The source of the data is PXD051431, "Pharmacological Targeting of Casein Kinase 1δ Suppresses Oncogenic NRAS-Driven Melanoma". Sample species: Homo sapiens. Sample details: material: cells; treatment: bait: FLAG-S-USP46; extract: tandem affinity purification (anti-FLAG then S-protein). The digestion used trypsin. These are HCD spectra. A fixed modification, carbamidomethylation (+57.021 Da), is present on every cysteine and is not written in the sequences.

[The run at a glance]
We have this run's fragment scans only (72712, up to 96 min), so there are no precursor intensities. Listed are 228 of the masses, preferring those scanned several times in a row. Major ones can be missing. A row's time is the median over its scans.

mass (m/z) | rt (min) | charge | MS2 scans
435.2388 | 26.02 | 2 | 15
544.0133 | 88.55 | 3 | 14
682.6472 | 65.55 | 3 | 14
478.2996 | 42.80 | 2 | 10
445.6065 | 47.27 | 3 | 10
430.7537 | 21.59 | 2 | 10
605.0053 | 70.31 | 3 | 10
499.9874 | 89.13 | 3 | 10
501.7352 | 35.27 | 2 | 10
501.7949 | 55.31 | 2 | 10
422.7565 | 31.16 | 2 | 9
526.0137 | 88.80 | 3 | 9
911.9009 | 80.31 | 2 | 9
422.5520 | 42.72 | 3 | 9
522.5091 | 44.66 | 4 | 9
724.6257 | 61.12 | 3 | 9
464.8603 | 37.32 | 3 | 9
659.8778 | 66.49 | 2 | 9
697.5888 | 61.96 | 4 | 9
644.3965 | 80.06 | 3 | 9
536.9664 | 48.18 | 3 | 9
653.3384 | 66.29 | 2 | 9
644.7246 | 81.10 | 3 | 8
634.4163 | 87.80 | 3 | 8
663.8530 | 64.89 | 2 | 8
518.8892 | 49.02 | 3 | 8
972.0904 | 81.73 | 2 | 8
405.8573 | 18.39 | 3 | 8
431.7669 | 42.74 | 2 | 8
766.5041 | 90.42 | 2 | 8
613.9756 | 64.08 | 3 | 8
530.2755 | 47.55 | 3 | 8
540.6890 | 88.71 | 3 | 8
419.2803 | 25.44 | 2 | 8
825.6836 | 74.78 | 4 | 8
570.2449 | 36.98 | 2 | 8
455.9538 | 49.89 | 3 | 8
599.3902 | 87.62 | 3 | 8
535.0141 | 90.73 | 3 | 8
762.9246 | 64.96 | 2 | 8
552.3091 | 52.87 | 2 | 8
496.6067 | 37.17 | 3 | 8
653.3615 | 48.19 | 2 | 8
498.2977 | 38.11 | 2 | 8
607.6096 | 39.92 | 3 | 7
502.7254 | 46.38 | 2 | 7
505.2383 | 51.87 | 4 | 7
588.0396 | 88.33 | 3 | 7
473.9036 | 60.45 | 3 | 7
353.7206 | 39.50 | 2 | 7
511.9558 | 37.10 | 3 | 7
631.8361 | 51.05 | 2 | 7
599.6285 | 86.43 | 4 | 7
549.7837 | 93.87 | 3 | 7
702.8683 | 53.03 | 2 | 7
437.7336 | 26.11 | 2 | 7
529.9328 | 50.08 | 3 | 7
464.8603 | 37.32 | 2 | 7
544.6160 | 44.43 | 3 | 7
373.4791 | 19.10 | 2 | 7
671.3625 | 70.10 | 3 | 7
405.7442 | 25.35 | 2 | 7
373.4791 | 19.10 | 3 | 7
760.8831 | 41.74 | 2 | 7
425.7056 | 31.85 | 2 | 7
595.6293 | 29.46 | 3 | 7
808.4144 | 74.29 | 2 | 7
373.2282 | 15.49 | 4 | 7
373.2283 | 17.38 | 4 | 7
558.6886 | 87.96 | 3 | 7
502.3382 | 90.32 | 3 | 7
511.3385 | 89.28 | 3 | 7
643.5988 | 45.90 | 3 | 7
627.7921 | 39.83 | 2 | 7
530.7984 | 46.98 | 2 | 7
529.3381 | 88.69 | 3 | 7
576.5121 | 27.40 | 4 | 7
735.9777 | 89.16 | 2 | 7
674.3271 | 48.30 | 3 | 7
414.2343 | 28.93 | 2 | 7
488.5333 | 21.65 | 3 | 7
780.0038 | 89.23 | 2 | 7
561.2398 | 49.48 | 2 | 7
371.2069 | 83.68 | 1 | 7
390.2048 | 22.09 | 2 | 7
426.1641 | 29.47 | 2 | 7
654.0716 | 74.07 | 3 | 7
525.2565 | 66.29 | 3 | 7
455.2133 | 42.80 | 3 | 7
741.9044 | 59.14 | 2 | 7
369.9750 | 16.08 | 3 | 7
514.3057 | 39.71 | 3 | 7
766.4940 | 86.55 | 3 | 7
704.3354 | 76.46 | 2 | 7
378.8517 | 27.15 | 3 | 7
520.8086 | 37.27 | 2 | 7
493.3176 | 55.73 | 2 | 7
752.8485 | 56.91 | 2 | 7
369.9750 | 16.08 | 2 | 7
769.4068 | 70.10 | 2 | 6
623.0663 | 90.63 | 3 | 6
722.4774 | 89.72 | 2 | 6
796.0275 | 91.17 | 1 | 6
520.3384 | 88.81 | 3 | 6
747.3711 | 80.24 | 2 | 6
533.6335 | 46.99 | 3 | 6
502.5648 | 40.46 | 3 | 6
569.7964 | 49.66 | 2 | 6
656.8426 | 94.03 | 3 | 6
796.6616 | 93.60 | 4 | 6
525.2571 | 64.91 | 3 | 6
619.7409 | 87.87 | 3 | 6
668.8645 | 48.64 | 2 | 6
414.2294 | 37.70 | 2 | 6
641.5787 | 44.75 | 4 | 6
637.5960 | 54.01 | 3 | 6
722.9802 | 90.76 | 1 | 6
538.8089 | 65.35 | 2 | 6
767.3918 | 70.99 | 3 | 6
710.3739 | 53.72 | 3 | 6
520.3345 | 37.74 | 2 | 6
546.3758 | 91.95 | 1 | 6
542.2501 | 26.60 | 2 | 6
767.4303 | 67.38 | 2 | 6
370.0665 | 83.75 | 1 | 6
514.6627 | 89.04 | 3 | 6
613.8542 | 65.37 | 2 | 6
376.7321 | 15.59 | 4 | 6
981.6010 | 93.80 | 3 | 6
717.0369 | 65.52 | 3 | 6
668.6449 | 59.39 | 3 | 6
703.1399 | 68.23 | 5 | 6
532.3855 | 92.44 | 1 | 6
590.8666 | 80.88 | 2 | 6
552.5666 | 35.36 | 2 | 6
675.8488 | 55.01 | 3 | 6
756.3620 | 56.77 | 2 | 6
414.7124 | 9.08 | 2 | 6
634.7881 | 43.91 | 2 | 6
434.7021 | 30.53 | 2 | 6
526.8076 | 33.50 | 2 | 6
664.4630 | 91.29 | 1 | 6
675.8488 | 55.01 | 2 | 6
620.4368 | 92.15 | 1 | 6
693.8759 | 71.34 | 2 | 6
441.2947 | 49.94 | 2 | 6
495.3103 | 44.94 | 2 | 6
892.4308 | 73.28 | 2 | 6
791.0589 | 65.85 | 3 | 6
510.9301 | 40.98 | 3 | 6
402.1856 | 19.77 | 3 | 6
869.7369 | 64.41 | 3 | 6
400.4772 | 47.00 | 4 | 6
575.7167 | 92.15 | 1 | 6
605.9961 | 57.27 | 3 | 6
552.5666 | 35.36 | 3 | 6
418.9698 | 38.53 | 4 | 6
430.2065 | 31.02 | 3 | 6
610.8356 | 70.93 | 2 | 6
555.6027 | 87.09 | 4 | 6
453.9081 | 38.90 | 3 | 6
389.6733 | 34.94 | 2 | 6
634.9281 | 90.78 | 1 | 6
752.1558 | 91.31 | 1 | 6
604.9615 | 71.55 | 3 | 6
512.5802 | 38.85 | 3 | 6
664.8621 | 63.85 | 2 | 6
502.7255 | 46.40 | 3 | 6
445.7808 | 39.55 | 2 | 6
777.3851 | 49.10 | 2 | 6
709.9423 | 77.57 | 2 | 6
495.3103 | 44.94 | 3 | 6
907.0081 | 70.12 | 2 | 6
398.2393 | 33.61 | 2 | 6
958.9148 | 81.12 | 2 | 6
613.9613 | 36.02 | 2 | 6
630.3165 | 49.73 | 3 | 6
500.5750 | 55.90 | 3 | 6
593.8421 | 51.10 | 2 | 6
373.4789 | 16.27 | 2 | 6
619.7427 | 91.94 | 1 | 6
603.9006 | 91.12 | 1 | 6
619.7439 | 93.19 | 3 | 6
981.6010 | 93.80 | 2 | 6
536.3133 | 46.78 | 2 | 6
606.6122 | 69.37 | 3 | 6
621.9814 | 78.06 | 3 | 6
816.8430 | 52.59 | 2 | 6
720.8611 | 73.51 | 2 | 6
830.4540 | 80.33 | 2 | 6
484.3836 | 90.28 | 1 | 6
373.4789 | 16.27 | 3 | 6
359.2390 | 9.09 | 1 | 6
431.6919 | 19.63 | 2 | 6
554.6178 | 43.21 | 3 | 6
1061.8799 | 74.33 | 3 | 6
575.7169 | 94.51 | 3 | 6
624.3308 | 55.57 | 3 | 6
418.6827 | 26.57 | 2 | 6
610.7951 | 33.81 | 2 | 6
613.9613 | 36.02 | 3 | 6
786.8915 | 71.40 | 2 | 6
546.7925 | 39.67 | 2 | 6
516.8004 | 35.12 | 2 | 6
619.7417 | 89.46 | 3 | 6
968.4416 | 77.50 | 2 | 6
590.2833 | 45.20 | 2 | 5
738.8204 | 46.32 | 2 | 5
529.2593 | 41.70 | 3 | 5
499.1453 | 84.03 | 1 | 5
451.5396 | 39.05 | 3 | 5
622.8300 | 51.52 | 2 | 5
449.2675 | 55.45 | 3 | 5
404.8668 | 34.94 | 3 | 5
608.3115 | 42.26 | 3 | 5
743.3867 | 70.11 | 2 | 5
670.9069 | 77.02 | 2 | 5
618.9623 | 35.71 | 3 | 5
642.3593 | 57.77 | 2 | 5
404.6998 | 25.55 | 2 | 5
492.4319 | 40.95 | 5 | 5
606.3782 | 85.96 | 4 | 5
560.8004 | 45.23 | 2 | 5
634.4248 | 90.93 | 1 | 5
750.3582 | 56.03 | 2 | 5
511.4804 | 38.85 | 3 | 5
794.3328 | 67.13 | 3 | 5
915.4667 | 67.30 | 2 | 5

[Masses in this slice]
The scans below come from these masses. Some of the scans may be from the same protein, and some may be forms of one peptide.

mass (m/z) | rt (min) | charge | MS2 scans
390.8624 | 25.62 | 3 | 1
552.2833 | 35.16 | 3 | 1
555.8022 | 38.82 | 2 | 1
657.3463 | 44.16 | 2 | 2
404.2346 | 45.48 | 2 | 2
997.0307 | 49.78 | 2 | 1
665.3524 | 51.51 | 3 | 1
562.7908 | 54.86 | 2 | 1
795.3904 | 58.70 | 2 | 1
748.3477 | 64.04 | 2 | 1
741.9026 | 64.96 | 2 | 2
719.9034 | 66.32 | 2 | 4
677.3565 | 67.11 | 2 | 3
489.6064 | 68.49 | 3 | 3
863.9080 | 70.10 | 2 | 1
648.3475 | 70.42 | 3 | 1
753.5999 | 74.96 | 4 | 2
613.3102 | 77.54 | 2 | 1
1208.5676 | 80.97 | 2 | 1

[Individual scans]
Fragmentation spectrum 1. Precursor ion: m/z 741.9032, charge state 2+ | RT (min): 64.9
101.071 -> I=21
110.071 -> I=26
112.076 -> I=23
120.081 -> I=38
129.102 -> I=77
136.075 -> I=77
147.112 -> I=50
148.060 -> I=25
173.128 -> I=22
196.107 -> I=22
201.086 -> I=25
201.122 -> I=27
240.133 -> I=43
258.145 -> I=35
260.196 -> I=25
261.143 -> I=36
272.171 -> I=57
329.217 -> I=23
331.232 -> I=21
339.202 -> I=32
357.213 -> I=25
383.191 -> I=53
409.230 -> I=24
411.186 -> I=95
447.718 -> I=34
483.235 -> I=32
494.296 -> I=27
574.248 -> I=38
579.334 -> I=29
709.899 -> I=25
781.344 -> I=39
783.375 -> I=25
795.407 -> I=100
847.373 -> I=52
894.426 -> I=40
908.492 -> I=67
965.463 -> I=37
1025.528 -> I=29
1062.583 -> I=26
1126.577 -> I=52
Rank 1: K(fo)TVTAM(ox)DVVYALK [more likely than not, 70%]; else KT(fo)VTAM(ox)DVVYALK [less likely, 10%]; else (fo)-KTVTAM(ox)DVVYALK [less likely, 5%]
The site of the modification is ambiguous.
Source protein: Histone H4 (H4C1, P62805)
Annotated peaks, taking the likeliest candidate: Imm-Y 136.075; a(1) 129.102; y(10) 1126.577; y(1) 147.112; b(2)-H2O 240.133; b(2) 258.145; b(3)-H2O 339.202; y(9) 1025.528; y(4) 494.296; y(10)-CH4SO 1062.583; y(2) 260.196; b(3) 357.213; prec-CH4SO²⁺ 709.899; a(3) 329.217; y(3) 331.232

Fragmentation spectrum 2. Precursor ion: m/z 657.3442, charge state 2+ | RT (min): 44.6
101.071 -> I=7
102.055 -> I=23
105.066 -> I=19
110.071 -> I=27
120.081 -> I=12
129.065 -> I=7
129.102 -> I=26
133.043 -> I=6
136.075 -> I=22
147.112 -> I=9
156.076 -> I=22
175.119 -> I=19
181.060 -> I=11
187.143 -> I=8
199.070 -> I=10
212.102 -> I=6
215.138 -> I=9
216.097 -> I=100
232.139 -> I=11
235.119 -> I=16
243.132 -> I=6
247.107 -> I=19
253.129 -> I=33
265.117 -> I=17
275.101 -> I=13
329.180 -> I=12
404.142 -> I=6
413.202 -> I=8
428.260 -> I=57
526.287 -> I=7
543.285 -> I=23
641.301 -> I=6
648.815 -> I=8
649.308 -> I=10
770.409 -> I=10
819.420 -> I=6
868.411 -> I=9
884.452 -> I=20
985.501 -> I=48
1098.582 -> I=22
Rank 1: SQITNNIDPVGR [almost certain, 99%]
Source protein: Guanine nucleotide-binding protein G(I)/G(S)/G(T) subunit beta-1 (GNB1, P62873)
Annotated peaks: b(2) 216.097; y(4) 428.260; y(9) 985.501; y(5) 543.285; y(10) 1098.582; y(8) 884.452; y(1) 175.119; b(3) 329.180; y(2) 232.139; y(7) 770.409; b(2)-NH3 199.070; int. IT 215.138; b(8)-H2O 868.411; int. IT-CO 187.143; b(4)-NH3 413.202; Imm-Q 101.071

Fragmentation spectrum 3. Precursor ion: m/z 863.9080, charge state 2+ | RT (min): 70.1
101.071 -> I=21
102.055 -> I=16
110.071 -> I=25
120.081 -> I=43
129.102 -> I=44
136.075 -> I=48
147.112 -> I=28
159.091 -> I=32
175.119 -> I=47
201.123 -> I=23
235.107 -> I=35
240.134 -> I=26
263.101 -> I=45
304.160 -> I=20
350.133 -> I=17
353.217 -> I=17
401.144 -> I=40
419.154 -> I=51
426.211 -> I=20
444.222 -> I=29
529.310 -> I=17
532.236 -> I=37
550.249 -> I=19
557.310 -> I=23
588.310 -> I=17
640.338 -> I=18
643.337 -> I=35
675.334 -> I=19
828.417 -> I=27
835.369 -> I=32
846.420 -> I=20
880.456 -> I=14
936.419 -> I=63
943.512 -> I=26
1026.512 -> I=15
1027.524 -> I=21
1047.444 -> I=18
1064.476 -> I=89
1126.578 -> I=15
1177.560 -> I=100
Rank 1: DFSSIIQTCSGNIQ(deam)R [highly likely, 95%]
Source protein: Syntaxin-12 (STX12, Q86Y82)
Annotated peaks: y(10) 1177.560; y(9) 1064.476; y(8) 936.419; b(4)-H2O 419.154; y(1) 175.119; b(2) 263.101; Imm-F 120.081; b(5)-H2O 532.236; a(2) 235.107; y(7) 835.369; int. SI 201.123; Imm-Q 101.071; y(2) 304.160; y(6) 675.334; b(5) 550.249; y(9)-NH3 1047.444; y(5) 588.310; b(3) 350.133

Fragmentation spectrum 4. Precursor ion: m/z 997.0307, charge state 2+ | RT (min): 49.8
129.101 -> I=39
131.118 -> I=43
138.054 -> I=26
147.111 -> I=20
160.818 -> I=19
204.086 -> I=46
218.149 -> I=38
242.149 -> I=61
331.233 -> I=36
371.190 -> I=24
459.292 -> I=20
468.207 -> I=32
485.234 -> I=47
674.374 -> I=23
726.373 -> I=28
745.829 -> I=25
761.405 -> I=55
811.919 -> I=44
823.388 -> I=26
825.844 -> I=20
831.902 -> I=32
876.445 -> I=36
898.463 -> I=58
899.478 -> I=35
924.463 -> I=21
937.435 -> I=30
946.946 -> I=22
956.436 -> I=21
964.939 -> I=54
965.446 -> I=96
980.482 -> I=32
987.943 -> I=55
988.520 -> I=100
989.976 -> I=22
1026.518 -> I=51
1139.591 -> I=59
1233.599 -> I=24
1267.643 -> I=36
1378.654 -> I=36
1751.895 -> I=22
Rank 1: LQENLQQLQHSTNQLAK [almost certain, 99%]
Source protein: Syntaxin-12 (STX12, Q86Y82)
Annotated peaks: prec-NH3²⁺ 988.520; b(2) 242.149; y(10) 1139.591; y(8) 898.463; y(7) 761.405; y(9) 1026.518; b(4) 485.234; y(14)²⁺ 811.919; y(1)-H2O 129.101; y(2) 218.149; y(3) 331.233; y(11) 1267.643; y(15)²⁺ 876.445; b(14)²⁺ 831.902; b(4)-NH3 468.207; b(6) 726.373; b(14)-NH3²⁺ 823.388; b(3) 371.190; y(6) 674.374; y(15) 1751.895; y(1) 147.111; y(4) 459.292

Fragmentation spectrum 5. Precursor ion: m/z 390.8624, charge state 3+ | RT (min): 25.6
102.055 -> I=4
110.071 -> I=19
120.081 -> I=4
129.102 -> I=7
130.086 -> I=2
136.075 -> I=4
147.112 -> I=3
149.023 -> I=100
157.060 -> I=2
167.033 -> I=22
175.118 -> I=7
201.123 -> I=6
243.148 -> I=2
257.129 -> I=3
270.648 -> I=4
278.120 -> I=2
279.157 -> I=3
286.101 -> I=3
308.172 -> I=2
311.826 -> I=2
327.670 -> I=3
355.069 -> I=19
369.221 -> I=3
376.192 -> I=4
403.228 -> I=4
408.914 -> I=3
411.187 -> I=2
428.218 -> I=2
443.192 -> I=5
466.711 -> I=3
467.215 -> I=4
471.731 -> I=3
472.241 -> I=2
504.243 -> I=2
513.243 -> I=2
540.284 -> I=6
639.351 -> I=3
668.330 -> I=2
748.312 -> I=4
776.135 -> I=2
Rank 1: VESSEVHVER [highly likely, 90%]
Source protein: Syntaxin-12 (STX12, Q86Y82)
Annotated peaks: Imm-H 110.071; y(1) 175.118; y(4) 540.284; a(2) 201.123; Imm-E 102.055; y(3) 403.228; y(6)-NH3²⁺ 376.192; y(4)²⁺ 270.648; y(8)²⁺ 471.731; y(5) 639.351; y(7)²⁺ 428.218

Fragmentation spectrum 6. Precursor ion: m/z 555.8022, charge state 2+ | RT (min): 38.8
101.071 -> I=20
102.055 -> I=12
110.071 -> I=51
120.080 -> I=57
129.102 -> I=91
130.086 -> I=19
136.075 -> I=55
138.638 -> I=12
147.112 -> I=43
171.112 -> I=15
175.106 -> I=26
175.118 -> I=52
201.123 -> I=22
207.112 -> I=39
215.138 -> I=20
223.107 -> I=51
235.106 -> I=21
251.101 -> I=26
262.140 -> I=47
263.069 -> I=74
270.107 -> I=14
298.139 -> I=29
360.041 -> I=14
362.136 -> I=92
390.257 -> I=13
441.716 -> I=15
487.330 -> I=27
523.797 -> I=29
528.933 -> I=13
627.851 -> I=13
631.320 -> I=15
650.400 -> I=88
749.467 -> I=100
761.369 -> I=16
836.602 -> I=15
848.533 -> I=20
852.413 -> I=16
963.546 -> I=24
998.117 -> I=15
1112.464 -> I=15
Rank 1: M(ox)DVVYALKR [almost certain, 99%]
Source protein: Histone H4 (H4C1, P62805)
Annotated peaks: y(6) 749.467; b(3) 362.136; y(5) 650.400; b(2) 263.069; Imm-Y 136.075; y(1) 175.118; b(3)-CH4SO 298.139; y(4) 487.330; y(8) 963.546; y(7) 848.533

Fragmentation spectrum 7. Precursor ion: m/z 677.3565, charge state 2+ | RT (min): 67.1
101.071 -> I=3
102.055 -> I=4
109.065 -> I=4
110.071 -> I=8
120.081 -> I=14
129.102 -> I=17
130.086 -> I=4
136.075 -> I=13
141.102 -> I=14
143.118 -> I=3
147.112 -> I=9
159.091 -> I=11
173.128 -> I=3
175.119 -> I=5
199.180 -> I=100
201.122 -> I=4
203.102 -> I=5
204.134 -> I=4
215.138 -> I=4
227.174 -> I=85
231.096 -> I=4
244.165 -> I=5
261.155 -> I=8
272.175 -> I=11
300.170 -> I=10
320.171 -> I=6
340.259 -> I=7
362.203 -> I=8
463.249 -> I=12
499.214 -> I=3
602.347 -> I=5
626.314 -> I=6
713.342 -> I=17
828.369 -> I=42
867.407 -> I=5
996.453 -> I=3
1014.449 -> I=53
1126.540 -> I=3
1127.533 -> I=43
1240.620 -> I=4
Rank 1: LIIWDSYTTNK [almost certain, 99%]
Source protein: Guanine nucleotide-binding protein G(I)/G(S)/G(T) subunit beta-1 (GNB1, P62873) (or a close relative)
Annotated peaks: a(2) 199.180; b(2) 227.174; y(8) 1014.449; y(9) 1127.533; y(7) 828.369; y(6) 713.342; y(1)-H2O 129.102; Imm-Y 136.075; y(4) 463.249; Imm-W 159.091; int. IW-CO 272.175; int. IW 300.170; y(1) 147.112; y(2) 261.155; y(3) 362.203; b(3) 340.259; y(5) 626.314; int. TT 203.102; y(1)-NH3 130.086; y(10) 1240.620; y(8)-NH3²⁺ 499.214

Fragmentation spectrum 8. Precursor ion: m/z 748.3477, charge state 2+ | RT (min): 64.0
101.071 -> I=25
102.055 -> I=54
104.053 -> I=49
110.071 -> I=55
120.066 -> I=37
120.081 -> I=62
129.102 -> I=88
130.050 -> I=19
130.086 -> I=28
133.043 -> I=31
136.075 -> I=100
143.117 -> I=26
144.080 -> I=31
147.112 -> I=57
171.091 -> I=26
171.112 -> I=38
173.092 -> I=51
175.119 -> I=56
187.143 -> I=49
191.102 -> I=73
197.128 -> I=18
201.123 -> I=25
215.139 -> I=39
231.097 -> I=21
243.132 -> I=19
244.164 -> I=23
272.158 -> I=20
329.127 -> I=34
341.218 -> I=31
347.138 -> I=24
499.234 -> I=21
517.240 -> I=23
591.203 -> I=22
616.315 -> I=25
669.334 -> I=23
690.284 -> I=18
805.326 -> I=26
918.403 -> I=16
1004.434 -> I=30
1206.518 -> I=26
Rank 1: VSCLGVTDDGMAVAT [almost certain, 99%]
Source protein: Guanine nucleotide-binding protein G(I)/G(S)/G(T) subunit beta-1 (GNB1, P62873) (or a close relative)
Annotated peaks: y(2) 191.102; y(1)-H2O 102.055; y(2)-H2O 173.092; Imm-M 104.053; y(1) 120.066; b(3)-H2O 329.127; Imm-C(cam) 133.043; b(10) 1004.434; b(12) 1206.518; b(6) 616.315; b(3) 347.138; b(5) 517.240; b(5)-H2O 499.234; y(3)-H2O 272.158

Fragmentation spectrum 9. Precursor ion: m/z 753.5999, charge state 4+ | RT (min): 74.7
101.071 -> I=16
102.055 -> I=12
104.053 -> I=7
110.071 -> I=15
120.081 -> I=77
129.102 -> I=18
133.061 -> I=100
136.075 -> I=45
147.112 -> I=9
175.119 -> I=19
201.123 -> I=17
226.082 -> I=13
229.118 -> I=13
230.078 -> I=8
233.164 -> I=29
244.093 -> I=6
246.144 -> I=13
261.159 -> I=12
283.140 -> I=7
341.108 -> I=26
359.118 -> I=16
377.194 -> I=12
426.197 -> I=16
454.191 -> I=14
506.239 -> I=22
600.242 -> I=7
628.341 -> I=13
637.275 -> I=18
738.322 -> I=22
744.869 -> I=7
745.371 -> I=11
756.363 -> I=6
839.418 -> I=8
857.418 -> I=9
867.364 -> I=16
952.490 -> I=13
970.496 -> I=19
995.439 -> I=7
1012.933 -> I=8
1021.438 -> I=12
Rank 1: unidentified

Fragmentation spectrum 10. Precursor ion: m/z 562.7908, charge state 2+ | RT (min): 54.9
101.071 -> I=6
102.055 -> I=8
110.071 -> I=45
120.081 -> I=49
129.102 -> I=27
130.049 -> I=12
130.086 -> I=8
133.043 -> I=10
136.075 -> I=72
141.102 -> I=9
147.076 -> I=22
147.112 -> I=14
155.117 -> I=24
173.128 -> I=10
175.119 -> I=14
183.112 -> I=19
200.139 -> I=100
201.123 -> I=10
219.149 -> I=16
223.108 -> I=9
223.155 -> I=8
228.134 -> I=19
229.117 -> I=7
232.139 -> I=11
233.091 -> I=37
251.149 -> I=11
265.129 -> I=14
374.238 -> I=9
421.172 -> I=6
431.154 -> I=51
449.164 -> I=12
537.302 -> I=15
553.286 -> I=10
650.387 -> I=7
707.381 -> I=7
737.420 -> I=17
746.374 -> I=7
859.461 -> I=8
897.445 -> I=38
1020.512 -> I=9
Rank 1: NICSIYNLK [almost certain, 99%]
Source protein: Guanine nucleotide-binding protein G(I)/G(S)/G(T) subunit beta-1 (GNB1, P62873) (or a close relative)
Annotated peaks: a(2) 200.139; Imm-Y 136.075; y(7) 897.445; y(1)-H2O 129.102; b(2) 228.134; y(6) 737.420; y(4) 537.302; y(1) 147.112; Imm-C(cam) 133.043; y(3) 374.238; y(1)-NH3 130.086; y(5) 650.387

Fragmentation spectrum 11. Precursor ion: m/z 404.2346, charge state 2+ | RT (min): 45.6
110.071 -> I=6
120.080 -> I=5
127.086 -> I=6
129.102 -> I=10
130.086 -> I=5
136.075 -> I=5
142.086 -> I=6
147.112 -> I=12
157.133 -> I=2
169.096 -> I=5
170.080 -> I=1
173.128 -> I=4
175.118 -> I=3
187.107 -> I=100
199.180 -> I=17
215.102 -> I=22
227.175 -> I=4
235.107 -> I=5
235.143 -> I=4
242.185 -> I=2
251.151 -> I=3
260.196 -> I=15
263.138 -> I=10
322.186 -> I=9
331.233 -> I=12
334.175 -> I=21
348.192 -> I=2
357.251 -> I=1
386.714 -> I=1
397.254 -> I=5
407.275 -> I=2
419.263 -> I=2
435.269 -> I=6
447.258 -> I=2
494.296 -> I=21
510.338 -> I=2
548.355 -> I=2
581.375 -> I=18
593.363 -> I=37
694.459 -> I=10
Rank 1: DVVYALK [almost certain, 99%]
Source protein: Histone H4 (H4C1, P62805)
Annotated peaks: a(2) 187.107; y(5) 593.363; b(2) 215.102; int. VYA 334.175; y(4) 494.296; y(2) 260.196; y(1) 147.112; y(3) 331.233; int. VY 263.138; y(1)-H2O 129.102; Imm-Y 136.075; int. YA 235.107; y(1)-NH3 130.086; int. VY-CO 235.143; y(2)-H2O 242.185; int. VYAL 447.258; int. YAL 348.192

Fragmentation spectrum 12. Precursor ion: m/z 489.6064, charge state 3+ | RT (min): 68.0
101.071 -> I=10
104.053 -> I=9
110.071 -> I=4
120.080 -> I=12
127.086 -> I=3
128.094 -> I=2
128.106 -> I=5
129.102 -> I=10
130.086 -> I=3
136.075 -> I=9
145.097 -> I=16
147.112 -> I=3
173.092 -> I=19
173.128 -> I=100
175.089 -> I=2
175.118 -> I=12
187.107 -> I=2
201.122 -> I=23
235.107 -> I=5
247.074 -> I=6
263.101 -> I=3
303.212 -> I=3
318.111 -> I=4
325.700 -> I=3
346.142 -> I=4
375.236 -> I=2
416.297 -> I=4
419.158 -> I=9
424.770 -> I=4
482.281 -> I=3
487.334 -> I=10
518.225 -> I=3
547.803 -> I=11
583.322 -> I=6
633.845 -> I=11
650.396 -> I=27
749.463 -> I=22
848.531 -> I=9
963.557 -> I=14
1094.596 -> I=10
Compared with scan 6, the neutral mass is about 356.21 Da heavier. Shared peaks include scan 6's y(1), y(4), y(5), y(6), y(7) and y(8).
Rank 1: TVTAMDVVYALKR [almost certain, 99%]
Source protein: Histone H4 (H4C1, P62805)
Annotated peaks: a(2) 173.128; y(5) 650.396; b(2) 201.122; y(6) 749.463; int. TA 173.092; int. TA-CO 145.097; y(8) 963.557; y(1) 175.118; y(11)²⁺ 633.845; y(9)²⁺ 547.803; y(9) 1094.596; y(4) 487.334; Imm-Y 136.075; y(7) 848.531; int. TAMD 419.158; Imm-M 104.053; y(10)²⁺ 583.322; int. MD 247.074; int. YA 235.107; int. MDV 346.142; int. AMD 318.111; y(3) 416.297; y(7)²⁺ 424.770; y(8)²⁺ 482.281; y(5)²⁺ 325.700; y(2) 303.212; y(6)²⁺ 375.236

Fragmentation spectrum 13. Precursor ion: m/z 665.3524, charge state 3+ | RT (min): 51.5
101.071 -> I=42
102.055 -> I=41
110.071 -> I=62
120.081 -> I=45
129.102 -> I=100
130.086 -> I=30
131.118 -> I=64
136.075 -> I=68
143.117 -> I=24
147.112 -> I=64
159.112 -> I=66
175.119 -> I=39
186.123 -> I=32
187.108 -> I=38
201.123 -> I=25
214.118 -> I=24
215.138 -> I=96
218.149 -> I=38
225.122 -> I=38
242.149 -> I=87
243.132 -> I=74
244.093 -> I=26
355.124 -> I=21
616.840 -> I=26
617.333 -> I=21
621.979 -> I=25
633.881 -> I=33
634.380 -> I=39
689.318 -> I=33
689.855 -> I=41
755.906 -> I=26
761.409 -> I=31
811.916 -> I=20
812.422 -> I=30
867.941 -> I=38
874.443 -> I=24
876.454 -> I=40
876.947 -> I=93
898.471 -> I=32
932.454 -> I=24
Rank 1: LQENLQQLQHSTNQLAK picked at isotope +1 [less likely, 30%]; else LQENLQ(deam)QLQHSTNQLAK [less likely, 20%]; else LQENLQQ(deam)LQHSTNQLAK [less likely, 15%]; else LQEN(deam)LQQLQHSTNQLAK [less likely, 15%]; else other [less likely, 20%]
Source protein: Syntaxin-12 (STX12, Q86Y82), if the peptide is right
Annotated peaks, taking the likeliest candidate: y(1)-H2O 129.102; b(2) 242.149; y(1) 147.112; Imm-H 110.071; Imm-Q 101.071; Imm-E 102.055; y(12)-NH3²⁺ 689.855; y(15)²⁺ 876.454; b(2)-NH3 225.122; y(2) 218.149; y(15)-NH3²⁺ 867.941; y(8) 898.471; y(7) 761.409; y(1)-NH3 130.086; y(2)-NH3 201.123

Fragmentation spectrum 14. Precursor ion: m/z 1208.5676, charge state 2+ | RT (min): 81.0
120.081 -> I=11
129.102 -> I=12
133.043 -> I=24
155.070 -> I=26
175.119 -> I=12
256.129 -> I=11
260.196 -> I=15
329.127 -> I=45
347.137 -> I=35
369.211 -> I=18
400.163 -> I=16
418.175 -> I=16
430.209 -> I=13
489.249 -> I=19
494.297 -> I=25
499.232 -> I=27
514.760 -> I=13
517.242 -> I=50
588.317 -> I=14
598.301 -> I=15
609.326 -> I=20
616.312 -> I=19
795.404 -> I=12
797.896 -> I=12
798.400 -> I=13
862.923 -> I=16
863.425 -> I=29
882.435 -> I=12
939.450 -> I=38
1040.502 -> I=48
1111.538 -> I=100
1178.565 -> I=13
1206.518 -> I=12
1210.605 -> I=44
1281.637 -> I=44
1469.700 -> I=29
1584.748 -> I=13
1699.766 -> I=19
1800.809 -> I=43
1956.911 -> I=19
Against scan 8, the neutral mass is about 920.44 Da heavier. Recurring here: scan 8's b(3), b(5), b(6) and b(12). Shifted by that mass: that scan's y(1) to 1040.502 (y(9) here), y(2) to 1111.538 (y(10) here).
Rank 1: VSCLGVTDDGMAVATGSWDSFLK [almost certain, 99%]
Source protein: Guanine nucleotide-binding protein G(I)/G(S)/G(T) subunit beta-1 (GNB1, P62873) (or a close relative)
Annotated peaks: y(10) 1111.538; b(5) 517.242; y(9) 1040.502; b(3)-H2O 329.127; y(11) 1210.605; y(12) 1281.637; y(17) 1800.809; y(8) 939.450; b(3) 347.137; y(14) 1469.700; b(5)-H2O 499.232; y(4) 494.297; Imm-C(cam) 133.043; y(5) 609.326; b(6) 616.312; a(5) 489.249; y(19) 1956.911; y(16) 1699.766; int. SCLG 418.175; b(6)-H2O 598.301; y(2) 260.196; a(6) 588.317; y(15) 1584.748; int. CLGV 430.209; y(1)-H2O 129.102; y(6) 795.404; y(7) 882.435; b(12) 1206.518; Imm-F 120.081

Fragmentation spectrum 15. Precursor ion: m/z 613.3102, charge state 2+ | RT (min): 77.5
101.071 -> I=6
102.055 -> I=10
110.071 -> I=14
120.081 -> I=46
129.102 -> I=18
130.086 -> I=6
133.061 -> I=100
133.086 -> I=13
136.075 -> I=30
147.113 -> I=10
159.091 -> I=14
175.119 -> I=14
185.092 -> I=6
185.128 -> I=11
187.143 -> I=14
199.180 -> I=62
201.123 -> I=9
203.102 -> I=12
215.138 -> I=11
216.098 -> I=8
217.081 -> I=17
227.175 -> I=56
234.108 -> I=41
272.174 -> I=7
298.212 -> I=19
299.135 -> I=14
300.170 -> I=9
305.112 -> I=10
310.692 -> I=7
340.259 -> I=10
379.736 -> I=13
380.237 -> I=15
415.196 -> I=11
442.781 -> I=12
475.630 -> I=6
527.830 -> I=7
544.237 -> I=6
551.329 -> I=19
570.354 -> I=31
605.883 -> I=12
Relative to scan 7, this peptide measures about 128.09 Da lighter. Shared peaks include scan 7's b(2) and b(3). Shifted by that mass: scan 7's y(2) to 133.061 (y(1) here), y(3) to 234.108 (y(2) here).
Rank 1: LIIWDSYTTN [about even, 60%]; else other [about even, 40%]
Source protein: Guanine nucleotide-binding protein G(I)/G(S)/G(T) subunit beta-1 (GNB1, P62873) (or a close relative), if the peptide is right
Annotated peaks: y(1) 133.061; a(2) 199.180; b(2) 227.175; y(2) 234.108; Imm-Y 136.075; y(2)-NH3 217.081; Imm-W 159.091; int. TT 203.102; int. IWD 415.196; b(3) 340.259; int. IW 300.170; y(2)-H2O 216.098; int. IW-CO 272.174; int. TT-H2O 185.092

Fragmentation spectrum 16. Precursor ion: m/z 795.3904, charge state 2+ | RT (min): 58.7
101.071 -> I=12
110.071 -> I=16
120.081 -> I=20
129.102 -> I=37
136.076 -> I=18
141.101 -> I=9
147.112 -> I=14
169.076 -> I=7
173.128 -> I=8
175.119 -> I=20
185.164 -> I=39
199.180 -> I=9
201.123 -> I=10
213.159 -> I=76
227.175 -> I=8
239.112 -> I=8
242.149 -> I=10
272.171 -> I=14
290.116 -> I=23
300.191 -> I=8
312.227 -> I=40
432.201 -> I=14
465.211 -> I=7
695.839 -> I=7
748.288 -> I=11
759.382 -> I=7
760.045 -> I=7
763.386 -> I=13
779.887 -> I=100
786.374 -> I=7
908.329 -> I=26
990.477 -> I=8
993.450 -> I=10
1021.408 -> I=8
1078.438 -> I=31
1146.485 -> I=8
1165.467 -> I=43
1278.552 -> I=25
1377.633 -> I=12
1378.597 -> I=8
Rank 1: VIVLSGLCSNDCPR [almost certain, 99%]
Source protein: T-cell immunomodulatory protein (ITFG1, Q8TB96)
Annotated peaks: b(2) 213.159; y(10) 1165.467; b(3) 312.227; a(2) 185.164; y(9) 1078.438; y(7) 908.329; y(11) 1278.552; y(1) 175.119; y(3) 432.201; y(2) 272.171; int. LS 201.123; int. VLS 300.191; y(8) 1021.408; int. LS-CO 173.128

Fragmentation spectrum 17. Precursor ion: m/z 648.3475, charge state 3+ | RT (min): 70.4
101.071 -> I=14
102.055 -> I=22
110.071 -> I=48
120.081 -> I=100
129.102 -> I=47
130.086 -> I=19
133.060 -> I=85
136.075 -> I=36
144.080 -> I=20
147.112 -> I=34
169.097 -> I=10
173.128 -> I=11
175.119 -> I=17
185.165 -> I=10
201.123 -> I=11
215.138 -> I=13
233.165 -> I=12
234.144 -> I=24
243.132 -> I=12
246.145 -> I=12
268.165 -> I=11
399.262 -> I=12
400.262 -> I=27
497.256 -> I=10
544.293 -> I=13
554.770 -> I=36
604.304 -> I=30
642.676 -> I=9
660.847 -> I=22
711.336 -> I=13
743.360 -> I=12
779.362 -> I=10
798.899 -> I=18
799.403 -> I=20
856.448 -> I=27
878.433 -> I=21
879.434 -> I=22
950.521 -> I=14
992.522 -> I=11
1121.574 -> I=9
Rank 1: RIEEQSLHDVLFELSK [almost certain, 99%]
Source protein: Phospholipid-transporting ATPase IH (ATP11A, P98196)
Annotated peaks: Imm-F 120.081; Imm-H 110.071; y(1)-H2O 129.102; b(9)²⁺ 554.770; y(1) 147.112; b(10)²⁺ 604.304; b(7) 856.448; y(2) 234.144; Imm-E 102.055; b(11)²⁺ 660.847; b(13)²⁺+i 799.403; y(1)-NH3 130.086; b(13)²⁺ 798.899; Imm-Q 101.071; y(8) 950.521; y(9)²⁺ 544.293; int. IE-CO 215.138; int. IE 243.132; b(6) 743.360; int. SL 201.123; int. SL-CO 173.128; b(8)²⁺ 497.256; prec-NH3³⁺ 642.676

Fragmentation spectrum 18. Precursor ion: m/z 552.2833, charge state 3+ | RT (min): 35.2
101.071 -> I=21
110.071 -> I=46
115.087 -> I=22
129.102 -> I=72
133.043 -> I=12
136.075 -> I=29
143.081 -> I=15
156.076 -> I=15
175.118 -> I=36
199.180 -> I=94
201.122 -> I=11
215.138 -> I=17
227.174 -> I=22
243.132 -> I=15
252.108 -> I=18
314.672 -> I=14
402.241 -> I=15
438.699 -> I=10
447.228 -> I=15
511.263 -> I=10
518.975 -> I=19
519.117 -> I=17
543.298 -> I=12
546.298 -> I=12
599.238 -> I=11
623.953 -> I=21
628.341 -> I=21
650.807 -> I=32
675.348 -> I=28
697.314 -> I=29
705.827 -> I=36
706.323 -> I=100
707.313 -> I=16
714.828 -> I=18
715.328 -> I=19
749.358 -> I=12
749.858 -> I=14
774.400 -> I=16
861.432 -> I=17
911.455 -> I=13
Rank 1: LIQTCQHVEVNASR [almost certain, 99%]
Source protein: E3 ubiquitin-protein ligase Midline-1 (MID1, O15344)
Annotated peaks: y(12)-NH3²⁺ 706.323; a(2) 199.180; Imm-H 110.071; y(12)-H2O²⁺ 705.827; y(1) 175.118; y(11)²⁺ 650.807; y(6) 675.348; b(2) 227.174; Imm-Q 101.071; y(12)²⁺+i 715.328; y(12)²⁺ 714.828; y(7) 774.400; y(4) 447.228; y(8) 911.455; y(5) 546.298; Imm-C(cam) 133.043; y(9)-H2O²⁺ 511.263

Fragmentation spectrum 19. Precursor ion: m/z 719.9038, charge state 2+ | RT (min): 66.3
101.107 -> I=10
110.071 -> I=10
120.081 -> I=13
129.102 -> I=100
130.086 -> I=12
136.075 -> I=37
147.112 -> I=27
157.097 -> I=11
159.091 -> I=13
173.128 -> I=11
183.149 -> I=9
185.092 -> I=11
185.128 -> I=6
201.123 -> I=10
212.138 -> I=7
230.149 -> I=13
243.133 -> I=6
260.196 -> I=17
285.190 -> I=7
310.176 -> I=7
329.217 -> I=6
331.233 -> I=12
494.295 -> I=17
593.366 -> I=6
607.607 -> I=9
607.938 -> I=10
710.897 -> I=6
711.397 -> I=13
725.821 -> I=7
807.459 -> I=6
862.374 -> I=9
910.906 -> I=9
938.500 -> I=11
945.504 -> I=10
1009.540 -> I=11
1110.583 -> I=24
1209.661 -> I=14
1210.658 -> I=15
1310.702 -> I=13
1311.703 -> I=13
Relative to scan 11, this peptide measures about 631.34 Da heavier. Recurring here: that scan's y(1), y(2), y(3), y(4) and y(5).
Rank 1: KTVTAMDVVYALK [almost certain, 99%]
Source protein: Histone H4 (H4C1, P62805)
Annotated peaks: y(1)-H2O 129.102; Imm-Y 136.075; y(1) 147.112; y(10) 1110.583; y(2) 260.196; y(4) 494.295; y(11)+i 1210.658; y(11) 1209.661; y(12)+i 1311.703; b(2) 230.149; y(12) 1310.702; y(1)-NH3 130.086; y(3) 331.233; y(9) 1009.540; y(8) 938.500; int. TV-CO 173.128; b(9) 945.504; a(1) 101.107; int. TV 201.123; b(2)-H2O 212.138; b(3) 329.217; prec-H2O²⁺ 710.897; y(7) 807.459; int. AL 185.128; y(5) 593.366

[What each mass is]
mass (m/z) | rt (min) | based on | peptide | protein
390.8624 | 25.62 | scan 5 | VESSEVHVER | STX12
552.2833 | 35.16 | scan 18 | LIQTCQHVEVNASR | MID1
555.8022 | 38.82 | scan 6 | M(ox)DVVYALKR | H4C1
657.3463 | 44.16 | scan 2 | SQITNNIDPVGR | GNB1
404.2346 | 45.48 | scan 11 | DVVYALK | H4C1
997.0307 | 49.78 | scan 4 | LQENLQQLQHSTNQLAK | STX12
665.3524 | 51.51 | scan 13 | LQENLQQLQHSTNQLAK picked at isotope +1 (only a guess) | STX12, if the peptide is right
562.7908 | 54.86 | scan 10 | NICSIYNLK | GNB1 (or a close relative)
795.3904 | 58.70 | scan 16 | VIVLSGLCSNDCPR | ITFG1
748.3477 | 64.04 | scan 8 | VSCLGVTDDGMAVAT | GNB1 (or a close relative)
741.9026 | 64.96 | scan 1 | K(fo)TVTAM(ox)DVVYALK (site uncertain) | H4C1
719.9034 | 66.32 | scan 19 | KTVTAMDVVYALK | H4C1
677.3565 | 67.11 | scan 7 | LIIWDSYTTNK | GNB1 (or a close relative)
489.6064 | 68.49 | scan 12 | TVTAMDVVYALKR | H4C1
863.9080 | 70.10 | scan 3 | DFSSIIQTCSGNIQ(deam)R | STX12
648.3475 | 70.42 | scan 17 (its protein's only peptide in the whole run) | RIEEQSLHDVLFELSK | ATP11A (rests on one peptide)
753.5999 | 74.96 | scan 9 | unknown | -
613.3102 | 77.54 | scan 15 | LIIWDSYTTN (uncertain) | GNB1 (or a close relative), if the peptide is right
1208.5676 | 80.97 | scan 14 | VSCLGVTDDGMAVATGSWDSFLK | GNB1 (or a close relative)

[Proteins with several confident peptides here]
- Scans 1, 6, 11, 12 and 19: 4 peptides of Histone H4 (H4C1, P62805). These scans cover residues 80-93 of its 103 residues.
- Scans 2, 7, 8, 10 and 14: 5 peptides of Guanine nucleotide-binding protein G(I)/G(S)/G(T) subunit beta-1 (GNB1, P62873). These scans cover residues 31-42, 79-89, 119-127 and 315-337 of its 340 residues. 4 of the peptides could also come from a close relative. Scan 15 may belong here too.
- Scans 3, 4 and 5: 3 peptides of Syntaxin-12 (STX12, Q86Y82). These scans cover residues 21-35, 59-75 and 223-232 of its 276 residues. Scan 13 may belong here too.